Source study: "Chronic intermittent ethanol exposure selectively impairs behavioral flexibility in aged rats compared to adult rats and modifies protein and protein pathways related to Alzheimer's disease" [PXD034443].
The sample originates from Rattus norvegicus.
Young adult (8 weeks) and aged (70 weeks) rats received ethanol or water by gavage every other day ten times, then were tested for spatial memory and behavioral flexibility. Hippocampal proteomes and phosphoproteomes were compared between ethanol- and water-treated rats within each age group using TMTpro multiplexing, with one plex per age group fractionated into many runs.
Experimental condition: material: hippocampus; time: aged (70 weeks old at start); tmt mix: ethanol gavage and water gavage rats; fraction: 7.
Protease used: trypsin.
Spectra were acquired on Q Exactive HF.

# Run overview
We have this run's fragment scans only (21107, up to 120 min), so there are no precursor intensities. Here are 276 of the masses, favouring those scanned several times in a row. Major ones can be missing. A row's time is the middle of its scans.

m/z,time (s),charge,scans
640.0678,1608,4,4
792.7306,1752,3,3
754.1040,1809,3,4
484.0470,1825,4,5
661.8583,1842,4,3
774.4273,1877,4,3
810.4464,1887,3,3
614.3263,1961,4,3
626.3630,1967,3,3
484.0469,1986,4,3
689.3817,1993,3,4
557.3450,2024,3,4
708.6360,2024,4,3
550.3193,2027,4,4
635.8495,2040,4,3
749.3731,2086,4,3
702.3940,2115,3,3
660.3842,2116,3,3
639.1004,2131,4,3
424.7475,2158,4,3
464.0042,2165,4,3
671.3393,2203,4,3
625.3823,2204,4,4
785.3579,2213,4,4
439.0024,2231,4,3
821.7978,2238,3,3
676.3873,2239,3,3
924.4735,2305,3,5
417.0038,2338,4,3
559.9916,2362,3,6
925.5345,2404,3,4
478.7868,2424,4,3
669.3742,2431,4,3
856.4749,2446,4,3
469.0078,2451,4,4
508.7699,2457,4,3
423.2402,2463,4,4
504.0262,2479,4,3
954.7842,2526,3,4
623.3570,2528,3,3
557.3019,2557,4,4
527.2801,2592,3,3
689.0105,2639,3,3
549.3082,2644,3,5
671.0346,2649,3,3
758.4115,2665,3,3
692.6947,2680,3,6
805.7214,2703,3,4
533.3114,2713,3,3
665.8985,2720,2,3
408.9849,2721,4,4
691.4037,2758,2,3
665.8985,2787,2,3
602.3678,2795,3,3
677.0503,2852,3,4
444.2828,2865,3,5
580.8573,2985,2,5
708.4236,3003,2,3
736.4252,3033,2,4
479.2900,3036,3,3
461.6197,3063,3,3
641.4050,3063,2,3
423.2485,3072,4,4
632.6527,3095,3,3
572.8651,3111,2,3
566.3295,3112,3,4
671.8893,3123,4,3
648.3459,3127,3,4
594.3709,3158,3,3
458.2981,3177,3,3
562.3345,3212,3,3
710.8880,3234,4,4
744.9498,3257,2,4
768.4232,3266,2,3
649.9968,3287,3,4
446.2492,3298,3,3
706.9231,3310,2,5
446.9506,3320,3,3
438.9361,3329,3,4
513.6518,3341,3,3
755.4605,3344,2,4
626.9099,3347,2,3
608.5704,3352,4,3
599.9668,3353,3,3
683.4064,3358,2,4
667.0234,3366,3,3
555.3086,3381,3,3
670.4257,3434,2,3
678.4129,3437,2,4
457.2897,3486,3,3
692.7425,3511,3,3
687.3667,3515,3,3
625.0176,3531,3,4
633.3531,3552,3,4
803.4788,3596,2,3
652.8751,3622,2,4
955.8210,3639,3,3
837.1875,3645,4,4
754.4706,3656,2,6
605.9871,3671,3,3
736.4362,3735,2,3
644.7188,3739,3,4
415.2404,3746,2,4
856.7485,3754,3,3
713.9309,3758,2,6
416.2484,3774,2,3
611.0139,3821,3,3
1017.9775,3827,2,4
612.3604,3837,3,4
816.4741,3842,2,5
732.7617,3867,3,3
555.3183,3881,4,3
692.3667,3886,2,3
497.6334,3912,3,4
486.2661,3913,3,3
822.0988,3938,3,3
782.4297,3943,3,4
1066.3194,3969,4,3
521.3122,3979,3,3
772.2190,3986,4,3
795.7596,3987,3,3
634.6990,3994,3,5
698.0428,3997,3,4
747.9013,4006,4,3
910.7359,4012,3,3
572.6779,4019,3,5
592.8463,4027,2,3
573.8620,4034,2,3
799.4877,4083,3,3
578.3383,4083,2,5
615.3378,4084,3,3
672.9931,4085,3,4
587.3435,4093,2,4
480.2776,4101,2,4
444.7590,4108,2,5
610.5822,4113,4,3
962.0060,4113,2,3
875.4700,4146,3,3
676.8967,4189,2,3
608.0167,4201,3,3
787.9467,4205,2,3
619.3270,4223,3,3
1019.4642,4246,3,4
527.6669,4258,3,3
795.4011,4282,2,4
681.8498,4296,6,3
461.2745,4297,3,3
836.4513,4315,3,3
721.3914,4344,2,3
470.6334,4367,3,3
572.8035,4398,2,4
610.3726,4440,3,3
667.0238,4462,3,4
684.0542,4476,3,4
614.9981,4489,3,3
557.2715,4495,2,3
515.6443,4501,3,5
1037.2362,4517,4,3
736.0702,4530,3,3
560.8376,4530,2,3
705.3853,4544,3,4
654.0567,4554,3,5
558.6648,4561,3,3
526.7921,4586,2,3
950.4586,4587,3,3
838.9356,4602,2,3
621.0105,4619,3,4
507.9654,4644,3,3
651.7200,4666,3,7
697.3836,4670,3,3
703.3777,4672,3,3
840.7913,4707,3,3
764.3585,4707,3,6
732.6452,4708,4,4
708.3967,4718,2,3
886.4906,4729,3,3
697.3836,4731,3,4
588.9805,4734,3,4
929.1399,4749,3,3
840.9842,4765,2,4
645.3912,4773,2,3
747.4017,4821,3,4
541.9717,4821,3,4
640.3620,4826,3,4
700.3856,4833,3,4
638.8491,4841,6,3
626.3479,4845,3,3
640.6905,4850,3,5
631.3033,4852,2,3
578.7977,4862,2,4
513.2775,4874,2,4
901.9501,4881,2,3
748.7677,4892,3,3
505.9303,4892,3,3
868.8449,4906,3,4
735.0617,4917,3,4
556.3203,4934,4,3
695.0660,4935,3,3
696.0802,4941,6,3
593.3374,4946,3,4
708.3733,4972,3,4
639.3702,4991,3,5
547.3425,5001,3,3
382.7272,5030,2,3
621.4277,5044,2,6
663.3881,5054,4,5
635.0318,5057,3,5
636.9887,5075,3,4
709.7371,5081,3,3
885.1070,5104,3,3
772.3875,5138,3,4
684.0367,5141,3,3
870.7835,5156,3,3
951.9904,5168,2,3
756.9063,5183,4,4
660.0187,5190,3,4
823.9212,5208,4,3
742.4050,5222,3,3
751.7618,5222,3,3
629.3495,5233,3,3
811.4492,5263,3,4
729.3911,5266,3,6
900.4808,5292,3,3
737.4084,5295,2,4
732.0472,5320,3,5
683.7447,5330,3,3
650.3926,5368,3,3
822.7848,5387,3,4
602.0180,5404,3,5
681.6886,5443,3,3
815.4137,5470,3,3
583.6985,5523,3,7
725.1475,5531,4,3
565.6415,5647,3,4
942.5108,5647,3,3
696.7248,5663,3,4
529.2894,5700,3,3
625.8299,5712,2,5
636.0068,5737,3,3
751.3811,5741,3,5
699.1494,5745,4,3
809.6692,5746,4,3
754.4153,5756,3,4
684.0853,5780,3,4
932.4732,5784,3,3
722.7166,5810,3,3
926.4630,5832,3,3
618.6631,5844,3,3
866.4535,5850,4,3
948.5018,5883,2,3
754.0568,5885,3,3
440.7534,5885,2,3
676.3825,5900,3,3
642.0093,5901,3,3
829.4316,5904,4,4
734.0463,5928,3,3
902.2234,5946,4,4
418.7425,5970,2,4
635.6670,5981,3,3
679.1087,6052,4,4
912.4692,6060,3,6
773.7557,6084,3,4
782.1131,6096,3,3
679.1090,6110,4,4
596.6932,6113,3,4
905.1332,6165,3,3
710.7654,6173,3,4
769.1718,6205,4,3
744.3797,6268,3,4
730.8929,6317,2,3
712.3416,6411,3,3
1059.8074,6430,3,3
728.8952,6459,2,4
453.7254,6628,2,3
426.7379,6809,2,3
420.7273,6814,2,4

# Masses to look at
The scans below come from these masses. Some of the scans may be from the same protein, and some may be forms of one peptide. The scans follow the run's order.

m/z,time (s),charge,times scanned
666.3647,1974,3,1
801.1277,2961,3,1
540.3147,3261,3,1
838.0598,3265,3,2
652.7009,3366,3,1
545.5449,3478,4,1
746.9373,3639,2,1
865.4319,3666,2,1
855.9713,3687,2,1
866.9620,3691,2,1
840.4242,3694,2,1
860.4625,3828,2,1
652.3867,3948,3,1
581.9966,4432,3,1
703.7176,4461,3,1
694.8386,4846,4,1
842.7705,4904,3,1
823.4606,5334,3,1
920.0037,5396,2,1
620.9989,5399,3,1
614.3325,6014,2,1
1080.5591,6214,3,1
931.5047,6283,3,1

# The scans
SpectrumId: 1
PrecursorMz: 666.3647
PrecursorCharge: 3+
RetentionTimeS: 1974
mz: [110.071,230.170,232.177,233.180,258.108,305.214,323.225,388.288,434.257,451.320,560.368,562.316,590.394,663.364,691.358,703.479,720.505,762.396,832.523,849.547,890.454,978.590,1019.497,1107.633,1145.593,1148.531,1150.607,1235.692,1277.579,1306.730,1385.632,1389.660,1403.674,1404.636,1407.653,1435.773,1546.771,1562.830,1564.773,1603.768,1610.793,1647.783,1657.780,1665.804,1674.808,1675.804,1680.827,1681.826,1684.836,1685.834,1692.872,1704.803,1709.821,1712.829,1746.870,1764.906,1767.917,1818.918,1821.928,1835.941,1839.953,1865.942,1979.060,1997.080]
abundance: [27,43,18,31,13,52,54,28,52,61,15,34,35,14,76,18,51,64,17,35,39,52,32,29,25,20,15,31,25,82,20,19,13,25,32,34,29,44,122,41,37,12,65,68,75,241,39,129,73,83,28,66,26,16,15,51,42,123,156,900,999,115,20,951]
Peak labels: 451.320 y1 +K(+304.21), 720.505 y3 +LR, 849.547 y4 +E, 978.590 y5 +E, 1107.633 y6 +E, 1235.692 y7 +Q, 1306.730 y8 +A, 1435.773 y9 +E, 434.257 b1 +(+304.21)-E, 562.316 b2 +Q, 691.358 b3 +E, 762.396 b4 +A, 890.454 b5 +Q, 1019.497 b6 +E, 1148.531 b7 +E, 1277.579 b8 +E, 1546.771 b10 +LR, 590.394 y2-NH3, 703.479 y3-NH3, 832.523 y4-NH3, 663.364 a3, 1997.080 precursor, 305.214 tag ion
ID: (+304.21)-EQEAQEEELRK(+304.21)
Estimated confidence: good
From: LIM domain 7 (Lmo7, A0ABK0LP56)

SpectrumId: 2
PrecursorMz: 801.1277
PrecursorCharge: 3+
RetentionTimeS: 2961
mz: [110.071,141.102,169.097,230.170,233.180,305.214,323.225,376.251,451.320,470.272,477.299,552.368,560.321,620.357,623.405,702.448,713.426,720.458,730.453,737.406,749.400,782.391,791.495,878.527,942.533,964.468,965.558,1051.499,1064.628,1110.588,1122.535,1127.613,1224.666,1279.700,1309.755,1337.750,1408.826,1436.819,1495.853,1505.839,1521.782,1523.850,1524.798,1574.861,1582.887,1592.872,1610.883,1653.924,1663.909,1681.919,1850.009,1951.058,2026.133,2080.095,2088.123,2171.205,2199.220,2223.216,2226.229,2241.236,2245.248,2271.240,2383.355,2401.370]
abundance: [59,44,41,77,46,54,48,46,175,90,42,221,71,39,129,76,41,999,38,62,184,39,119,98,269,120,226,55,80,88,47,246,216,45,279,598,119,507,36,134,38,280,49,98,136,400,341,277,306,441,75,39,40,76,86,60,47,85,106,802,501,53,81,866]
Peak labels: 451.320 y1 +K(+304.21), 552.368 y2 +T, 623.405 y3 +A, 720.458 y4 +P, 791.495 y5 +A, 878.527 y6 +S, 965.558 y7 +S, 1064.628 y8 +V, 1574.861 y13, 2026.133 y17, 376.251 b1 +(+304.21)-A, 477.299 b2 +T, 730.453 b4 +PR, 942.533 b6 +PD, 1127.613 b8 +AN, 1224.666 b9 +P, 1337.750 b10 +L, 1436.819 b11 +V, 1523.850 b12 +S, 1610.883 b13 +S, 1681.919 b14 +A, 1850.009 b16 +PA, 1951.058 b17 +T, 702.448 y4-H2O, 1653.924 y14-H2O, 713.426 b4-NH3, 1110.588 b8-NH3, 1505.839 b12-H2O, 1592.872 b13-H2O, 1663.909 b14-H2O, 1309.755 a10, 1408.826 a11, 1495.853 a12, 1582.887 a13, 2401.370 precursor, 141.102 AP-CO internal, 169.097 AP internal, 305.214 tag ion
ID: (+304.21)-ATPRPDANPLVSSAPATK(+304.21)
Estimated confidence: firm
From: Treacher Collins Franceschetti syndrome 1, homolog (Predicted), isoform CRA_a (Tcof1_predicted, A6IXE0)

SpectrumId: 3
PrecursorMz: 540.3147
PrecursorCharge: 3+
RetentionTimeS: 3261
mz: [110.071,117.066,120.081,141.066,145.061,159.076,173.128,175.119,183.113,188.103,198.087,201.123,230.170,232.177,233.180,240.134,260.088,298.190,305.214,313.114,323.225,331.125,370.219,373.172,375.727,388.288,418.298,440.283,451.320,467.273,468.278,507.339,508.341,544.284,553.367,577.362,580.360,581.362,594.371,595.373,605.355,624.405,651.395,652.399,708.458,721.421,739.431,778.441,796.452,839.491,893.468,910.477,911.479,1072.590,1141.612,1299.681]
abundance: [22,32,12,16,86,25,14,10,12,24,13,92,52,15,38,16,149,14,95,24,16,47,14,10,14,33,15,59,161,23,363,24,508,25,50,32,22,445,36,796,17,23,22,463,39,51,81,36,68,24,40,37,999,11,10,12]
Peak labels: 451.320 y1 +K(+304.21), 508.341 y2 +G, 595.373 y3 +S, 298.190 y3++, 708.458 y4 +I, 468.278 b1 +(+304.21)-Y, 581.362 b2 +I, 652.399 b3 +A, 739.431 b4 +S, 796.452 b5 +G, 911.479 b6 +D, 577.362 y3-H2O, 721.421 b4-H2O, 778.441 b5-H2O, 893.468 b6-H2O, 440.283 a1, 553.367 a2, 624.405 a3, 117.066 SG-CO internal, 141.066 AS-H2O internal, 145.061 SG internal, 159.076 AS internal, 173.128 IS-CO internal, 183.113 IS-H2O internal, 201.123 IS internal, 260.088 SGD internal, 331.125 ASGD internal, 373.172 SGDI internal, 305.214 tag ion
ID: (+304.21)-YIASGDISGK(+304.21)
Estimated confidence: firm
From: WD repeat-containing protein 1 (Wdr1, Q5RKI0)

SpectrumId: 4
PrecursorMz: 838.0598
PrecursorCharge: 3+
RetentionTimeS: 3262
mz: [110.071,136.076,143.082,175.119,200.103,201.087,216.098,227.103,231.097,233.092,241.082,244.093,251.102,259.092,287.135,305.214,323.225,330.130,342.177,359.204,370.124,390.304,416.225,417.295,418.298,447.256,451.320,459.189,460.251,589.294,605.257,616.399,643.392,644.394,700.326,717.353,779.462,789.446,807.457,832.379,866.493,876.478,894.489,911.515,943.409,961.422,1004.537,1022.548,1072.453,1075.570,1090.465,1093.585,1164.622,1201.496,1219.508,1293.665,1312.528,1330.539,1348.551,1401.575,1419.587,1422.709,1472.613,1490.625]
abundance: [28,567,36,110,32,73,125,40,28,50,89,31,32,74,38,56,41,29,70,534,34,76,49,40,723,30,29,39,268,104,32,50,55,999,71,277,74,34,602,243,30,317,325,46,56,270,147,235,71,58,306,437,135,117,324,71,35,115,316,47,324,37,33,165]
Peak labels: 175.119 y1 +R, 359.204 y3 +PS, 460.251 y4 +T, 589.294 y5 +E, 717.353 y6 +Q, 832.379 y7 +D, 961.422 y8 +E, 1090.465 y9 +E, 1219.508 y10 +E, 1348.551 y11 +E, 1419.587 y12 +A, 1490.625 y13 +A, 418.298 b1 +(+304.21)-L, 644.394 b3 +PE, 807.457 b4 +Y, 894.489 b5 +S, 1022.548 b6 +Q, 1093.585 b7 +A, 1164.622 b8 +A, 1293.665 b9 +E, 1422.709 b10 +E, 342.177 y3-NH3, 700.326 y6-NH3, 943.409 y8-H2O, 1072.453 y9-H2O, 1201.496 y10-H2O, 1330.539 y11-H2O, 1401.575 y12-H2O, 1472.613 y13-H2O, 789.446 b4-H2O, 876.478 b5-H2O, 1004.537 b6-H2O, 1075.570 b7-H2O, 390.304 a1, 616.399 a3, 779.462 a4, 866.493 a5, 143.082 AA internal, 200.103 QA internal, 201.087 AE internal, 216.098 SQ internal, 227.103 PE internal, 231.097 ET internal, 233.092 YS-H2O internal, 241.082 EE-H2O internal, 244.093 DQ internal, 251.102 YS internal, 259.092 EE internal, 287.135 SQA internal, 330.130 AEE internal, 605.257 PEYSQ internal, 136.076 immonium Y, 305.214 tag ion
ID: (+304.21)-LPEYSQAAEEEEDQETPSR
Estimated confidence: firm
From: Apoptotic chromatin condensation inducer in the nucleus (Acin1, E9PST5)

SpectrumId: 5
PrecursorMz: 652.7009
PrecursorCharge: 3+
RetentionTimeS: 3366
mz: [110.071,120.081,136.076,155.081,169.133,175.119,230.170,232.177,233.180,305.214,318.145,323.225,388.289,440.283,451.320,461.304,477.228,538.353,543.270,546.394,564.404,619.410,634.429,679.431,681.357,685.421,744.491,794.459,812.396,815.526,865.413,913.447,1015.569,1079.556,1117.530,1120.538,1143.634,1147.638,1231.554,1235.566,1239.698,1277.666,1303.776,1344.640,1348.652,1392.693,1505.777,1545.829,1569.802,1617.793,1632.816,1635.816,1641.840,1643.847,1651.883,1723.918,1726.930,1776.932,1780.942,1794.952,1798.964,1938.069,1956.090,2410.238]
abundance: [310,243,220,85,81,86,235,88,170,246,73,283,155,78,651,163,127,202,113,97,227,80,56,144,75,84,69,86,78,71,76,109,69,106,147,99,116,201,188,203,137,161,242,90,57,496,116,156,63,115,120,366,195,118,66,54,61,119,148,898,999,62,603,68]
Peak labels: -
ID: unassigned

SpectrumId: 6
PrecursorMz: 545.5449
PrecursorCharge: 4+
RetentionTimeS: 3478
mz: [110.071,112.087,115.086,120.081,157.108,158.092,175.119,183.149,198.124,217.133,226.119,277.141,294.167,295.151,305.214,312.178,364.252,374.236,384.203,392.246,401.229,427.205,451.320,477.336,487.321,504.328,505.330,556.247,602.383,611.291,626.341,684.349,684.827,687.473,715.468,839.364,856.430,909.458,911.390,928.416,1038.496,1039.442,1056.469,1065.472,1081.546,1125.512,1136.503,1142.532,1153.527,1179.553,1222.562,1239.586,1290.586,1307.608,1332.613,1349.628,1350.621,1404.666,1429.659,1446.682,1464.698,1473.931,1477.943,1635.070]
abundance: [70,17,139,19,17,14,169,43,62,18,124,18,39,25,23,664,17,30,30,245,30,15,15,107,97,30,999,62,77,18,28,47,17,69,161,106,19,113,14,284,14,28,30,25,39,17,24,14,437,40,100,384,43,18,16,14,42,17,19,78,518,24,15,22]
Peak labels: 175.119 y1 +R, 312.178 y2 +H, 427.205 y3 +D, 556.247 y4 +E, 839.364 y7 +PAD, 1142.532 y9 +FR, 1239.586 y10 +P, 1464.698 y12 +PQ, 392.246 b1 +(+304.21)-S, 505.330 b2 +I, 602.383 b3 +P, 715.468 b4 +I, 157.108 y1-H2O, 158.092 y1-NH3, 294.167 y2-H2O, 295.151 y2-NH3, 1125.512 y9-NH3, 1222.562 y10-NH3, 611.291 y10-H2O++, 1349.628 y11-H2O, 1350.621 y11-NH3, 1446.682 y12-H2O, 487.321 b2-H2O, 364.252 a1, 477.336 a2, 687.473 a4, 198.124 PQ-CO internal, 226.119 PQ internal, 401.229 PFR internal, 626.341 PQPFR internal, 684.349 PFRPAD internal, 110.071 immonium H, 112.087 immonium R-NH3, 120.081 immonium F, 305.214 tag ion
ID: (+304.21)-SIPIPQPFRPADEDHR
Estimated confidence: firm
From: non-specific serine/threonine protein kinase (Braf, A0ABK0LDY4)

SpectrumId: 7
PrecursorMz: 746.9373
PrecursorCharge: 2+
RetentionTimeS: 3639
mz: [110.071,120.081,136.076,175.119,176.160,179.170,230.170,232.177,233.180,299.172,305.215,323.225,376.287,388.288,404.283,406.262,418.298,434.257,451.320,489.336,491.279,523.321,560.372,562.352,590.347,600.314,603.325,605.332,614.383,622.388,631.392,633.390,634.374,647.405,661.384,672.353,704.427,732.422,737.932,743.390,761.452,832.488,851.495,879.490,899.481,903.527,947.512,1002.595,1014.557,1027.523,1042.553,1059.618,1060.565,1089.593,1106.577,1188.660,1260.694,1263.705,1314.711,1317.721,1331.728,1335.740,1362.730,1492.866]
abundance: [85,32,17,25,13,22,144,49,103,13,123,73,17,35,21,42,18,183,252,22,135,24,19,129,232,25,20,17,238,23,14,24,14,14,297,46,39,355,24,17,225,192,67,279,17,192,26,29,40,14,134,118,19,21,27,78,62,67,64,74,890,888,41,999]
Peak labels: 451.320 y1 +K(+304.21), 614.383 y2 +Y, 761.452 y3 +F, 832.488 y4 +A, 903.527 y5 +A, 1002.595 y6 +V, 1059.618 y7 +G, 434.257 b1 +(+304.21)-E, 491.279 b2 +G, 590.347 b3 +V, 661.384 b4 +A, 732.422 b5 +A, 879.490 b6 +F, 1042.553 b7 +Y, 406.262 a1, 562.352 a3, 633.390 a4, 704.427 a5, 851.495 a6, 1014.557 a7, 737.932 precursor-H2O++, 1492.866 precursor, 299.172 GVAA internal, 120.081 immonium F, 136.076 immonium Y, 305.215 tag ion
ID: (+304.21)-EGVAAFYK(+304.21)
Estimated confidence: firm
From: Mitochondrial adenyl nucleotide antiporter SLC25A25 (Slc25a25, Q8K3P6)

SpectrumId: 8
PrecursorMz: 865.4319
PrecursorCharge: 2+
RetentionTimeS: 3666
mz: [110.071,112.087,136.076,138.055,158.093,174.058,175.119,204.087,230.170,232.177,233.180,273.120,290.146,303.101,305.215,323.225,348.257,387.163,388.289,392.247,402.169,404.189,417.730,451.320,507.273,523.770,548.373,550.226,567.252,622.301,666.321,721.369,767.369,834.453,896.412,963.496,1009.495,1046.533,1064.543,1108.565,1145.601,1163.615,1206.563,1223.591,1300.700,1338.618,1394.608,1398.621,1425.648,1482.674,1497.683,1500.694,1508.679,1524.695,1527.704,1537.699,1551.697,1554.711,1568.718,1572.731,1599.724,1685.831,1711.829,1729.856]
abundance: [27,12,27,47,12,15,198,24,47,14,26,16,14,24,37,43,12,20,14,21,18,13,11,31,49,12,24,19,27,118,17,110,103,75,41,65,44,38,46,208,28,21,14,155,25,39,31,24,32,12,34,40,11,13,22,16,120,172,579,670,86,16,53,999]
Peak labels: 175.119 y1 +R, 290.146 y2 +D, 404.189 y3 +N, 567.252 y4 +Y, 666.321 y5 +V, 767.369 y6 +T, 896.412 y7 +E, 1009.495 y8 +I, 1108.565 y9 +V, 1223.591 y10 +D, 1338.618 y11 +D, 392.247 b1 +(+304.21)-S, 507.273 b2 +D, 622.301 b3 +D, 721.369 b4 +V, 834.453 b5 +I, 963.496 b6 +E, 1064.543 b7 +T, 1163.615 b8 +V, 158.093 y1-NH3, 273.120 y2-NH3, 387.163 y3-NH3, 550.226 y4-NH3, 1206.563 y10-NH3, 1046.533 b7-H2O, 1145.601 b8-H2O, 1729.856 precursor, 112.087 immonium R-NH3, 136.076 immonium Y, 305.215 tag ion
ID: (+304.21)-SDDVIETVYNDR
Estimated confidence: firm
From: Rho guanine nucleotide exchange factor 10 (Arhgef10, A6IWD5)

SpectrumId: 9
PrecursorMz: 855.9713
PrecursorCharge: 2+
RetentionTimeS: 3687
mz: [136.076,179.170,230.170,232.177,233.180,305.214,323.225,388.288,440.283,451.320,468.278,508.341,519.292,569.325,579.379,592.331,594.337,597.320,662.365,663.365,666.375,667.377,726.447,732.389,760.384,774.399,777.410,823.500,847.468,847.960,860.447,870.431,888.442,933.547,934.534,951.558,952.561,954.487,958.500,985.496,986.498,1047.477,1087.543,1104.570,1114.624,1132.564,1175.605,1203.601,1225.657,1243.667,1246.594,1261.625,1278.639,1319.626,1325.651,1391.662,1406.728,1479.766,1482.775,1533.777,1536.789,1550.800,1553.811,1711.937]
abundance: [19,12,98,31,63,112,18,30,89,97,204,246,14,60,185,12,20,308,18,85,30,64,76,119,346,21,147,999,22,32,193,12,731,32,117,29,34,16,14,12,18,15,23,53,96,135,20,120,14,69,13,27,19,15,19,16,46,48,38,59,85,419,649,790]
Peak labels: 451.320 y1 +K(+304.21), 508.341 y2 +G, 579.379 y3 +A, 726.447 y4 +F, 823.500 y5 +P, 951.558 y6 +Q, 1114.624 y7 +Y, 1243.667 y8 +E, 468.278 b1 +(+304.21)-Y, 597.320 b2 +E, 760.384 b3 +Y, 888.442 b4 +Q, 985.496 b5 +P, 1132.564 b6 +F, 1203.601 b7 +A, 934.534 y6-NH3, 1225.657 y8-H2O, 870.431 b4-H2O, 440.283 a1, 569.325 a2, 732.389 a3, 860.447 a4, 1104.570 a6, 1175.605 a7, 136.076 immonium Y, 305.214 tag ion, 952.561 y6 iso1
ID: (+304.21)-YEYQPFAGK(+304.21)
Estimated confidence: firm
From: WD repeat-containing protein 1 (Wdr1, Q5RKI0)

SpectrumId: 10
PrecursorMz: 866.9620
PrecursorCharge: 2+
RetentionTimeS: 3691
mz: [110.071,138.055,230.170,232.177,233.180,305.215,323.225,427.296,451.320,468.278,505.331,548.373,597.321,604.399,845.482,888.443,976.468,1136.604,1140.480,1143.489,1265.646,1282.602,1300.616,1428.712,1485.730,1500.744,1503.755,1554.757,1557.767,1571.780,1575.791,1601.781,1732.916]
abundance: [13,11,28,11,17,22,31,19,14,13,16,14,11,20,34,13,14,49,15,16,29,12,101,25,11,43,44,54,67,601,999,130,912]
Peak labels: -
ID: unidentified

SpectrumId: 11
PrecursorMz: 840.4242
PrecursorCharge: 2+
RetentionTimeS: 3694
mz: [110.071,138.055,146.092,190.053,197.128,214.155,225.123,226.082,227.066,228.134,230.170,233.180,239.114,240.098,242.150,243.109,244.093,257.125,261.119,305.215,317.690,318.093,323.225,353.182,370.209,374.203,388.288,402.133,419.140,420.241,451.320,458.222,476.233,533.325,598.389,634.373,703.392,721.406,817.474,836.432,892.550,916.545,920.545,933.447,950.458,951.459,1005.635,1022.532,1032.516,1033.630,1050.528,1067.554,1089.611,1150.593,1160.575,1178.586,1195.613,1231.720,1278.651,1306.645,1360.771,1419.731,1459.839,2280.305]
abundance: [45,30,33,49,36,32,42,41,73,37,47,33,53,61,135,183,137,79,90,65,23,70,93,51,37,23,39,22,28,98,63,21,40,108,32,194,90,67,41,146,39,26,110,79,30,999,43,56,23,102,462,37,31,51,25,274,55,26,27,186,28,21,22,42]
Peak labels: 261.119 y2 +QN, 374.203 y3 +L, 420.241 b1 +(+304.21)-D, 533.325 b2 +L, 634.373 b3 +T, 721.406 b4 +S, 836.432 b5 +D, 951.459 b6 +D, 1050.528 b7 +V, 1178.586 b8 +Q, 1306.645 b9 +Q, 1419.731 b10 +L, 243.109 y2-H2O, 244.093 y2-NH3, 703.392 b4-H2O, 933.447 b6-H2O, 1032.516 b7-H2O, 1160.575 b8-H2O, 1022.532 a7, 1150.593 a8, 1278.651 a9, 214.155 QL-CO internal, 228.134 VQ internal, 242.150 QL internal, 257.125 QQ internal, 318.093 SDD internal, 370.209 QQL internal, 419.140 TSDD internal, 305.215 tag ion
ID: (+304.21)-DLTSDDVQQLQN
Estimated confidence: firm
From: cGMP-dependent 3',5'-cyclic phosphodiesterase (Pde2a, Q01062)

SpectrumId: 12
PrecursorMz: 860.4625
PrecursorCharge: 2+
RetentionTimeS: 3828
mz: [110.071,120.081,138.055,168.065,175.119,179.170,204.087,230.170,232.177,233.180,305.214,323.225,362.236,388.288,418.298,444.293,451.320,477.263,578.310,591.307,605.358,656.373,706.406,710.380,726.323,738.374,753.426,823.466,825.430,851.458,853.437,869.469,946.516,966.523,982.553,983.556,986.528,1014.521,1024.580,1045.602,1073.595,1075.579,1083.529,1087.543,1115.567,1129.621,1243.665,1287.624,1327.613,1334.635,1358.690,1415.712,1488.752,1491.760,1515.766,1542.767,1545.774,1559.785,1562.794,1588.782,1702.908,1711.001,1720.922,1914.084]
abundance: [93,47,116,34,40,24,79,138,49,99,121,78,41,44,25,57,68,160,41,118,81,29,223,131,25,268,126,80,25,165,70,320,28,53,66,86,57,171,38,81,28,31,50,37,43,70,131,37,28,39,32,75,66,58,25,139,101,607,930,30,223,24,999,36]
Peak labels: 451.320 y1 +K(+304.21), 605.358 y3 +N(-17.03)G, 706.406 y4 +T, 869.469 y5 +Y, 982.553 y6 +L, 1129.621 y7 +F, 1243.665 y8 +N, 1358.690 y9 +D, 362.236 b1 +(+304.21)-G, 477.263 b2 +D, 591.307 b3 +N, 738.374 b4 +F, 851.458 b5 +L, 1014.521 b6 +Y, 1115.567 b7 +T, 710.380 a4, 823.466 a5, 986.528 a6, 120.081 immonium F, 305.214 tag ion
ID: (+304.21)-GDNFLYTN(-17.03)GK(+304.21)
Estimated confidence: fair
From: WD repeat-containing protein 1 (Wdr1, Q5RKI0), if the peptide is right

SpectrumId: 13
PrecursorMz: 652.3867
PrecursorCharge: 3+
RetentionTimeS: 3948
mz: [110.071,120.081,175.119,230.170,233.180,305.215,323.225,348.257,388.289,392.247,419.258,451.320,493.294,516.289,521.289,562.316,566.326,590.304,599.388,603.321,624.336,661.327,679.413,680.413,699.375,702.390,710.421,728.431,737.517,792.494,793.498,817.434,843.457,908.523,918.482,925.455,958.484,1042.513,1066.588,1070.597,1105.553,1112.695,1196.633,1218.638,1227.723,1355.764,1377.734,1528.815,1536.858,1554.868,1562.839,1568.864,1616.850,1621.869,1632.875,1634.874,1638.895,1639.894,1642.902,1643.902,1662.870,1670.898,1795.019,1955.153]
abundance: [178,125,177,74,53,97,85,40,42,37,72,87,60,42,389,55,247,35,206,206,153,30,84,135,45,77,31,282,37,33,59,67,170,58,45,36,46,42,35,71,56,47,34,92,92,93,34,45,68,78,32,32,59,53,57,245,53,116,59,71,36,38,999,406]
Peak labels: 175.119 y1 +R, 599.388 y5, 728.431 y6 +E, 843.457 y7 +D, 958.484 y8 +D, 1105.553 y9 +F, 1218.638 y10 +L, 737.517 b1 +(+304.21)-K(+304.21), 1112.695 b4 +LFD, 1227.723 b5 +D, 1554.868 b8 +EPT, 710.421 y6-H2O, 1536.858 b8-H2O, 1955.153 precursor, 120.081 immonium F, 305.215 tag ion
ID: (+304.21)-K(+304.21)LFDDEPTIIR
Estimated confidence: firm
From: UMP-CMP kinase 2, mitochondrial (Cmpk2, D3ZC63)
Probable second peptide in the scan: (+304.21)-NFILDQTNVSAAAQR, 3+, precursor 651.36. Ions: 516.289 y5, 566.326 b2, 603.321 y6, 679.413 b3, 702.390 y7, 792.494 b4

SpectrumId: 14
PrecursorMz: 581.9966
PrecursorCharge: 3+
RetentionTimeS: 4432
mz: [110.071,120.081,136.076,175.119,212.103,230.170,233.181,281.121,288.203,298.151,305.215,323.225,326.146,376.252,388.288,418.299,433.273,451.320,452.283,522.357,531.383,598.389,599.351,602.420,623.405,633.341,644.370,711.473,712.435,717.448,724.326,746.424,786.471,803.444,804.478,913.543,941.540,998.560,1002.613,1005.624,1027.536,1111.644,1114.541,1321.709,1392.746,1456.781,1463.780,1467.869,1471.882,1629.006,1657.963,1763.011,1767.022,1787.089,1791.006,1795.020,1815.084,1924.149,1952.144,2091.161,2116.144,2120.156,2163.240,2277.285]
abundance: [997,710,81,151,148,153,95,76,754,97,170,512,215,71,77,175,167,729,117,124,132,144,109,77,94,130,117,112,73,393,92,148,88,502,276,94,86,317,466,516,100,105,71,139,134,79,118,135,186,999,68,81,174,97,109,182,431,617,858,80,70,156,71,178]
Peak labels: 175.119 y1 +R, 288.203 y2 +L, 633.341 y5 +VMD, 746.424 y6 +L, 803.444 y7 +G, 1027.536 y9 +SH, 418.299 b1 +(+304.21)-L, 531.383 b2 +L, 602.420 b3 +A, 717.448 b4 +D, 804.478 b5 +S, 941.540 b6 +H, 998.560 b7 +G, 1111.644 b8 +L, 1456.781 b11 +VMD, 786.471 b5-H2O, 913.543 a6, 110.071 immonium H, 305.215 tag ion
ID: (+304.21)-LLADSHGLVMDLR
Estimated confidence: firm
From: Microtubule crosslinking factor 1 (Mtcl1, A0A8I6AVZ7)

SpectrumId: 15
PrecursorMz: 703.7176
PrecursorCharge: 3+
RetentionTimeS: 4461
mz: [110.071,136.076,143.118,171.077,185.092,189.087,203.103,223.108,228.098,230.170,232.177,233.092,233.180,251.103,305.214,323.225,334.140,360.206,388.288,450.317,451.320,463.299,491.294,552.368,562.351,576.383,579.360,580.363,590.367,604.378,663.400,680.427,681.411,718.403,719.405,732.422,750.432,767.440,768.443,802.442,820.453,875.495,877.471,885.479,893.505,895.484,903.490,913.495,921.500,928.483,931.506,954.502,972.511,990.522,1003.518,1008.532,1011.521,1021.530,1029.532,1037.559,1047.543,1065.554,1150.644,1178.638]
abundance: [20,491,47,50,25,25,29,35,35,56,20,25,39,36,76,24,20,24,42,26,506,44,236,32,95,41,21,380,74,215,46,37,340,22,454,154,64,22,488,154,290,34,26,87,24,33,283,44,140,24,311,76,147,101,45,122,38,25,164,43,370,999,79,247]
Peak labels: 451.320 y1 +K(+304.21), 580.363 y2 +E, 681.411 y3 +T, 768.443 y4 +S, 931.506 y5 +Y, 491.294 b1 +(+304.21)-W, 604.378 b2 +I, 719.405 b3 +D, 820.453 b4 +T, 921.500 b5 +T, 1008.532 b6 +S, 1065.554 b7 +G, 1178.638 b8 +I, 562.351 y2-H2O, 663.400 y3-H2O, 750.432 y4-H2O, 913.495 y5-H2O, 802.442 b4-H2O, 903.490 b5-H2O, 990.522 b6-H2O, 1047.543 b7-H2O, 463.299 a1, 576.383 a2, 893.505 a5, 1037.559 a7, 1150.644 a8, 171.077 TS-H2O internal, 185.092 TT-H2O internal, 189.087 TS internal, 203.103 TT internal, 223.108 YS-CO internal, 233.092 YS-H2O internal, 251.103 YS internal, 136.076 immonium Y, 305.214 tag ion
ID: (+304.21)-WIDTTSGIYSTEK(+304.21)
Estimated confidence: firm
From: LIM domain 7 (Lmo7, A0ABK0LP56)

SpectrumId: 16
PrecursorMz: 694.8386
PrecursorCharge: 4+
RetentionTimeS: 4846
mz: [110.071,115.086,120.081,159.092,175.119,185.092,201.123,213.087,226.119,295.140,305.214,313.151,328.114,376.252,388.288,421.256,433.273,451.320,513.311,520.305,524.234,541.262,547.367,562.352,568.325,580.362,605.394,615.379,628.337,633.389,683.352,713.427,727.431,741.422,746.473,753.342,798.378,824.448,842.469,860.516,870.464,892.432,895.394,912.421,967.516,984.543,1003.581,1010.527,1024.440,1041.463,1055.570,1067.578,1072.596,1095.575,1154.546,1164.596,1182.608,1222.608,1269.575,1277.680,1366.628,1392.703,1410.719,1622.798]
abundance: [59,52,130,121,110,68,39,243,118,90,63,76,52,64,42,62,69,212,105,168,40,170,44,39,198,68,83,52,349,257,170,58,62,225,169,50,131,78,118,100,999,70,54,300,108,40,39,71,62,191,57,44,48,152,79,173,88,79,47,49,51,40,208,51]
Peak labels: 175.119 y1 +R, 421.256 y3 +FV, 568.325 y4 +F, 683.352 y5 +D, 798.378 y6 +D, 912.421 y7 +N, 1041.463 y8 +E, 1154.546 y9 +L, 1269.575 y10 +D, 1366.628 y11 +P, 376.252 b1 +(+304.21)-A, 513.311 b2 +H, 628.337 b3 +D, 741.422 b4 +L, 870.464 b5 +E, 967.516 b6 +P, 1095.575 b7 +Q, 1182.608 b8 +S, 1410.719 b10 +LD, 1622.798 b12 +PD, 895.394 y7-NH3, 1024.440 y8-NH3, 1164.596 b8-H2O, 1277.680 b9-H2O, 1392.703 b10-H2O, 713.427 a4, 842.469 a5, 1067.578 a7, 185.092 DP-CO internal, 201.123 SL internal, 213.087 DP internal, 226.119 PQ internal, 295.140 PQS-H2O internal, 313.151 PQS internal, 328.114 DPD internal, 541.262 PQSLD internal, 110.071 immonium H, 120.081 immonium F, 305.214 tag ion
ID: (+304.21)-AHDLEPQSLDPDLENDDFFVR
Estimated confidence: firm
From: LIM domain 7 (Lmo7, A0ABK0LP56)

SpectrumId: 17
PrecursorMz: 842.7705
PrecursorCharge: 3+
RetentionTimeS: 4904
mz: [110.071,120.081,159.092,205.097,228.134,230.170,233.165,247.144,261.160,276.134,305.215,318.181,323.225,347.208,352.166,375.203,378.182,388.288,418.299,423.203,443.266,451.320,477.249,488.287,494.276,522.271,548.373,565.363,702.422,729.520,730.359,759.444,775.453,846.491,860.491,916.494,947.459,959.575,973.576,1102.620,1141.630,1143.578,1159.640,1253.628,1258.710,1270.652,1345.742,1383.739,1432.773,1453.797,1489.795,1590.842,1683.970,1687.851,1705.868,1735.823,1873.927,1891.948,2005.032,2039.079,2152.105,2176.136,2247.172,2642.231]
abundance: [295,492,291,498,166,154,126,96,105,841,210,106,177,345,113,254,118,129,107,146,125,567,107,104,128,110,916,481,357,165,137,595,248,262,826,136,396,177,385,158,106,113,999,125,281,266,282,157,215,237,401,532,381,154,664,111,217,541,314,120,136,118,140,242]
Peak labels: 451.320 y1 +K(+304.21), 565.363 y2 +N, 702.422 y3 +H, 759.444 y4 +G, 860.491 y5 +T, 973.576 y6 +I, 1102.620 y7 +E, 1159.640 y8 +G, 1258.710 y9 +V, 1345.742 y10 +S, 1432.773 y11 +S, 1489.795 y12 +G, 1590.842 y13 +T, 1705.868 y14 +D, 1891.948 y15 +W, 2005.032 y16 +L, 2152.105 y17 +F, 205.097 b2 +FG, 276.134 b3 +A, 375.203 b4 +V, 522.271 b5 +F, 1141.630 y8-H2O, 1687.851 y14-H2O, 1873.927 y15-H2O, 347.208 a4, 494.276 a5, 228.134 GAV internal, 233.165 FL-CO internal, 247.144 VF internal, 261.160 FL internal, 318.181 AVF internal, 110.071 immonium H, 120.081 immonium F, 159.092 immonium W, 305.215 tag ion
ID: FGAVFLWDTGSSVGEITGHNK(+304.21)
Estimated confidence: firm
From: WD repeat-containing protein 1 (Wdr1, Q5RKI0)

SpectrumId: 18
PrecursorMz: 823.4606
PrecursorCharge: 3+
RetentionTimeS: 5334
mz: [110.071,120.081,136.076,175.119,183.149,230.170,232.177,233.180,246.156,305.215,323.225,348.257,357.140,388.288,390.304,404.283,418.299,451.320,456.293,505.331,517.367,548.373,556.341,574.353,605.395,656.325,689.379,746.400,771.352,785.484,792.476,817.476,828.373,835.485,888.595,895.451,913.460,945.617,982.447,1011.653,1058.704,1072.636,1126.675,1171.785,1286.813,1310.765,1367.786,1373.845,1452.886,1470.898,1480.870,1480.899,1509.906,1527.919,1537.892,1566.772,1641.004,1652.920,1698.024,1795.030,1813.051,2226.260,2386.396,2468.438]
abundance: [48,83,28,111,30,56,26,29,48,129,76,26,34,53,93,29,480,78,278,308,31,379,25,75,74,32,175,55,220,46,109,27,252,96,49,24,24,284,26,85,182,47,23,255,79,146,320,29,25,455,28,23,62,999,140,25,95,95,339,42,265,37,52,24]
Peak labels: 175.119 y1 +R, 246.156 y2 +A, 456.293 y4 +PL, 888.595 y5 +K(+304.21), 945.617 y6 +G, 1058.704 y7 +L, 1171.785 y8 +L, 1286.813 y9 +D, 1373.845 y10 +S, 1470.898 y11 +P, 1527.919 y12 +G, 1641.004 y13 +L, 1698.024 y14 +G, 1813.051 y15 +D, 418.299 b1 +(+304.21)-L, 505.331 b2 +S, 656.325 b3 +C(+47.98), 771.352 b4 +D, 828.373 b5 +G, 1452.886 y11-H2O, 1509.906 y12-H2O, 1795.030 y15-H2O, 390.304 a1, 357.140 GPSD internal, 305.215 tag ion
ID: (+304.21)-LSC(+47.98)DGLGPSDLLGK(+304.21)PLAR
Estimated confidence: good
From: cGMP-dependent 3',5'-cyclic phosphodiesterase (Pde2a, Q01062)

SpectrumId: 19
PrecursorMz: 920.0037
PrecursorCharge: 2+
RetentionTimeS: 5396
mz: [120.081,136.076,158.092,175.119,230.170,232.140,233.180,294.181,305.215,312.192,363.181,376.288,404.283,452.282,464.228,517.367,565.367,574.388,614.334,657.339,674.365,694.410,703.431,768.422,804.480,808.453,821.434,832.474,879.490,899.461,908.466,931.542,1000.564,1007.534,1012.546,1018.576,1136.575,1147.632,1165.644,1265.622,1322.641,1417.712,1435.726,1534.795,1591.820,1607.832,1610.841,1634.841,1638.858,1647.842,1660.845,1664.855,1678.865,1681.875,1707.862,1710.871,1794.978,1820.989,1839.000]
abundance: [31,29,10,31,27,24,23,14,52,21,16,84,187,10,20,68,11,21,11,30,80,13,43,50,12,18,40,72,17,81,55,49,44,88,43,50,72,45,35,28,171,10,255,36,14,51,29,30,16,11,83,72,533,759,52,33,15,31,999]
Peak labels: 175.119 y1 +R, 232.140 y2 +G, 363.181 y3 +M, 464.228 y4 +T, 674.365 y6 +PL, 821.434 y7 +F, 908.466 y8 +S, 1007.534 y9 +V, 1136.575 y10 +E, 1265.622 y11 +E, 1322.641 y12 +G, 1435.726 y13 +L, 404.283 b1 +(+304.21)-V, 517.367 b2 +L, 574.388 b3 +G, 703.431 b4 +E, 832.474 b5 +E, 931.542 b6 +V, 1018.576 b7 +S, 1165.644 b8 +F, 158.092 y1-NH3, 657.339 y6-NH3, 1417.712 y13-H2O, 1000.564 b7-H2O, 1147.632 b8-H2O, 376.288 a1, 804.480 a5, 1839.000 precursor, 294.181 PLT-H2O internal, 312.192 PLT internal, 120.081 immonium F, 305.215 tag ion
ID: (+304.21)-VLGEEVSFPLTMGR
Estimated confidence: firm
From: cGMP-dependent 3',5'-cyclic phosphodiesterase (Pde2a, Q01062)

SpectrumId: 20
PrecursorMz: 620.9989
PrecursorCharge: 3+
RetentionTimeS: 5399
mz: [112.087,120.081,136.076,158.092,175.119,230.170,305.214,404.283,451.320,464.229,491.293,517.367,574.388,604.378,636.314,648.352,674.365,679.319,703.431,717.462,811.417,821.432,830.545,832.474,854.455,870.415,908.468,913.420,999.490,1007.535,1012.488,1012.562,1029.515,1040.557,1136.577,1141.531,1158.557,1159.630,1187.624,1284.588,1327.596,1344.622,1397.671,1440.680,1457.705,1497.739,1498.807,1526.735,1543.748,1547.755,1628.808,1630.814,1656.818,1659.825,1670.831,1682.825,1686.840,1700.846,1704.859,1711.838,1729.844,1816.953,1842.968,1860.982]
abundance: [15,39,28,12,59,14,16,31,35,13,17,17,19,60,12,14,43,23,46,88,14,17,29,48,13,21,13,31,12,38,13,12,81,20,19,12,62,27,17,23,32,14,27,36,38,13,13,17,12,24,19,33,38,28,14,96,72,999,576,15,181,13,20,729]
Compared with scan 19, the neutral mass is about 21.98 Da heavier. The peaks in common include that scan's b3, b4, y1, y4, y6, y7, y8 and y9. Shifted by that mass: that scan's b5 to 854.455, b7 to 1040.557, b8 to 1187.624, y10 to 1158.557, y12 to 1344.622.
Peak labels: 175.119 y1 +R, 464.229 y4 +TMG, 674.365 y6 +PL, 821.432 y7 +F, 908.468 y8 +S, 1007.535 y9 +V, 1158.557 y10 +E(+21.98), 1344.622 y12 +GE, 1457.705 y13 +L, 404.283 b1 +(+304.21)-V, 517.367 b2 +L, 574.388 b3 +G, 703.431 b4 +E, 854.455 b5 +E(+21.98), 1040.557 b7 +VS, 1187.624 b8 +F, 1498.807 b11 +PLT, 158.092 y1-NH3, 1141.531 y10-NH3, 1327.596 y12-NH3, 1440.680 y13-NH3, 1012.562 a7, 1159.630 a8, 1860.982 precursor, 112.087 immonium R-NH3, 120.081 immonium F, 305.214 tag ion
ID: (+304.21)-VLGEEVSFPLTMGR plus a sodium ion in place of a proton (+21.982 Da), site not determined
Estimated confidence: good
From: cGMP-dependent 3',5'-cyclic phosphodiesterase (Pde2a, Q01062)

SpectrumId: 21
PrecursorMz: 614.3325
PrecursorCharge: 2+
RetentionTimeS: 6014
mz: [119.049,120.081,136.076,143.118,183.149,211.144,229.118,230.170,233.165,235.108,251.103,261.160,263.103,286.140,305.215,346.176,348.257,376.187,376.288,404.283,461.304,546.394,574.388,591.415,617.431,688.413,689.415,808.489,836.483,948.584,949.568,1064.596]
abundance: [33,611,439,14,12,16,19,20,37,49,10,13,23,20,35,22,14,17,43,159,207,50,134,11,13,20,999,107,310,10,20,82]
Peak labels: -
ID: no reliable match

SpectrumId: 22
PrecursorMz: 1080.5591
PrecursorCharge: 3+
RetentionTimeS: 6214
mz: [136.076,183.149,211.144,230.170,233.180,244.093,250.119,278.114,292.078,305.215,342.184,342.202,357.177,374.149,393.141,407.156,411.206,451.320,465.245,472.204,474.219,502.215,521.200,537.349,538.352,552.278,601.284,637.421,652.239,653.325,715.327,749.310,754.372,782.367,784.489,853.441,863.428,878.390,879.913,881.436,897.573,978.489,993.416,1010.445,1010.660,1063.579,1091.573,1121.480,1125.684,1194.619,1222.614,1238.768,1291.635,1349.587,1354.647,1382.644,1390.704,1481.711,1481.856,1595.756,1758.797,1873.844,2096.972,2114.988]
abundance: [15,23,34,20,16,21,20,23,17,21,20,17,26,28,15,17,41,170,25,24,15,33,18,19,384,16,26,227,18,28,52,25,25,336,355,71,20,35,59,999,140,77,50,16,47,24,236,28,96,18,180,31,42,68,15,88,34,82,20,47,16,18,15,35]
Peak labels: 451.320 y1 +K(+304.21), 538.352 y2 +S, 637.421 y3 +V, 784.489 y4 +F, 897.573 y5 +L, 1010.660 y6 +L, 1125.684 y7 +D, 1238.768 y8 +L, 1481.856 y10 +DQ, 465.245 b1 +(+304.21)-C(+57.02), 552.278 b2 +S, 653.325 b3 +T, 782.367 b4 +E, 881.436 b5 +V, 978.489 b6 +P, 1091.573 b7 +L, 1222.614 b8 +M, 1382.644 b9 +C(+57.02), 1481.711 b10 +V, 1595.756 b11 +N, 1873.844 b13 +YD, 2114.988 b15 +QL, 863.428 b5-H2O, 2096.972 b15-H2O, 754.372 a4, 853.441 a5, 1063.579 a7, 1194.619 a8, 1354.647 a9, 183.149 PL-CO internal, 211.144 PL internal, 244.093 DQ internal, 250.119 NY-CO internal, 278.114 NY internal, 292.078 MC(+57.02) internal, 342.184 PLM internal, 342.202 LDL internal, 357.177 DQL internal, 374.149 C(+57.02)VN internal, 393.141 NYD internal, 407.156 YDQ internal, 472.204 DQLD internal, 502.215 PLMC(+57.02) internal, 521.200 NYDQ internal, 601.284 PLMC(+57.02)V internal, 715.327 PLMC(+57.02)VN internal, 136.076 immonium Y, 305.215 tag ion
ID: (+304.21)-C(+57.02)STEVPLMC(+57.02)VNYDQLDLLFVSK(+304.21)
Estimated confidence: firm
From: non-specific serine/threonine protein kinase (Braf, A0ABK0LDY4)

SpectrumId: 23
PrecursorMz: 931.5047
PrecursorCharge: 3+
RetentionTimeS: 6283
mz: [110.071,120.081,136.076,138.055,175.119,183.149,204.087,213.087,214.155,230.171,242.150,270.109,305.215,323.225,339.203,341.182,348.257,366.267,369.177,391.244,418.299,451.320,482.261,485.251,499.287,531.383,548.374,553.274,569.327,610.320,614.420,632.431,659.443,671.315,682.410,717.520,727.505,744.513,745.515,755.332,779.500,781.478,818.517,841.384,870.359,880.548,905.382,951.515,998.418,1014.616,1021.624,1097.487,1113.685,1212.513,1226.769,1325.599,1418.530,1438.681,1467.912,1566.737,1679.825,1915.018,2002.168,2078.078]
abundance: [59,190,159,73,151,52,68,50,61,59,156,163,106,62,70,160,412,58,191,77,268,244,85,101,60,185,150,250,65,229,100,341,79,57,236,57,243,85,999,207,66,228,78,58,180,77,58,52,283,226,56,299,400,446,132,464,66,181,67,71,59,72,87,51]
Peak labels: 175.119 y1 +R, 553.274 y5, 755.332 y7 +SD, 870.359 y8 +D, 998.418 y9 +Q, 1097.487 y10 +V, 1212.513 y11 +D, 1325.599 y12 +L, 1438.681 y13 +I, 1566.737 y14 +Q, 1679.825 y15 +L, 418.299 b1 +(+304.21)-L, 531.383 b2 +I, 632.431 b3 +T, 745.515 b4 +L, 1014.616 b7 +PN(+0.98)G, 1113.685 b8 +V, 1226.769 b9 +L, 1467.912 b11 +QI, 614.420 b3-H2O, 727.505 b4-H2O, 717.520 a4, 213.087 PN(+0.98) internal, 214.155 LQ-CO internal, 242.150 LQ internal, 270.109 PN(+0.98)G internal, 369.177 PN(+0.98)GV internal, 482.261 PN(+0.98)GVL internal, 610.320 PN(+0.98)GVLQ internal, 136.076 immonium Y, 305.215 tag ion
ID: (+304.21)-LITLPN(+0.98)GVLQILDVQDSDAGSYR
Estimated confidence: good
From: Immunoglobulin superfamily, DCC subclass, member 4 (Igdcc4, A0ABK0LS12)

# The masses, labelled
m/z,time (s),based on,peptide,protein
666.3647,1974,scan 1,(+304.21)-EQEAQEEELRK(+304.21),Lmo7
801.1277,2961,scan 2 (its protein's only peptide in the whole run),(+304.21)-ATPRPDANPLVSSAPATK(+304.21),"Treacher Collins Franceschetti syndrome 1, homolog (Predicted), isoform CRA_a (A6IXE0) (rests on one peptide)"
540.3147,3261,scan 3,(+304.21)-YIASGDISGK(+304.21),Wdr1
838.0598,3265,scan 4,(+304.21)-LPEYSQAAEEEEDQETPSR,Acin1
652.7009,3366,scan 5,unknown,-
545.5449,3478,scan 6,(+304.21)-SIPIPQPFRPADEDHR,Braf
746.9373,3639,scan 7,(+304.21)-EGVAAFYK(+304.21),Slc25a25
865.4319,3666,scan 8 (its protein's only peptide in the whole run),(+304.21)-SDDVIETVYNDR,Arhgef10 (rests on one peptide)
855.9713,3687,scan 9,(+304.21)-YEYQPFAGK(+304.21),Wdr1
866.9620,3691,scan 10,unknown,-
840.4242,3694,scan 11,(+304.21)-DLTSDDVQQLQN,Pde2a
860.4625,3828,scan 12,(+304.21)-GDNFLYTN(-17.03)GK(+304.21) (uncertain),"Wdr1, if the peptide is right"
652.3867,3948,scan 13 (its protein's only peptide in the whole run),(+304.21)-K(+304.21)LFDDEPTIIR,Cmpk2 (rests on one peptide)
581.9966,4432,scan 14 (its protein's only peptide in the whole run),(+304.21)-LLADSHGLVMDLR,Mtcl1 (rests on one peptide)
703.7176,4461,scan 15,(+304.21)-WIDTTSGIYSTEK(+304.21),Lmo7
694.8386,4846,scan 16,(+304.21)-AHDLEPQSLDPDLENDDFFVR,Lmo7
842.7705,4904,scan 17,FGAVFLWDTGSSVGEITGHNK(+304.21),Wdr1
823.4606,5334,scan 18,(+304.21)-LSC(+47.98)DGLGPSDLLGK(+304.21)PLAR,Pde2a
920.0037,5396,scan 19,(+304.21)-VLGEEVSFPLTMGR,Pde2a
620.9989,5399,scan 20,(+304.21)-VLGEEVSFPLTMGR with a sodium ion in place of a proton (+21.982 Da); the site is not settled,Pde2a
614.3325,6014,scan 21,unknown,-
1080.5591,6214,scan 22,(+304.21)-C(+57.02)STEVPLMC(+57.02)VNYDQLDLLFVSK(+304.21),Braf
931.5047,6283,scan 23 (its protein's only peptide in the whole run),(+304.21)-LITLPN(+0.98)GVLQILDVQDSDAGSYR,Igdcc4 (rests on one peptide)

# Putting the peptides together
- Scans 1, 15 and 16: 3 peptides of LIM domain 7 (Lmo7, A0ABK0LP56). These scans cover residues 446-466, 1161-1173 and 1379-1389 of its 1729 residues.
- Scans 3, 9 and 17: 3 peptides of WD repeat-containing protein 1 (Wdr1, Q5RKI0). These scans cover residues 72-81, 96-104 and 127-147 of its 606 residues. Scan 12 may belong here too.
- Scans 6 and 22: 2 peptides of non-specific serine/threonine protein kinase (Braf, A0ABK0LDY4). These scans cover residues 288-309 and 354-369 of its 837 residues.
- Scans 11, 18, 19 and 20: 3 peptides of cGMP-dependent 3',5'-cyclic phosphodiesterase (Pde2a, Q01062). These scans cover residues 108-125, 270-283 and 298-309 of its 928 residues.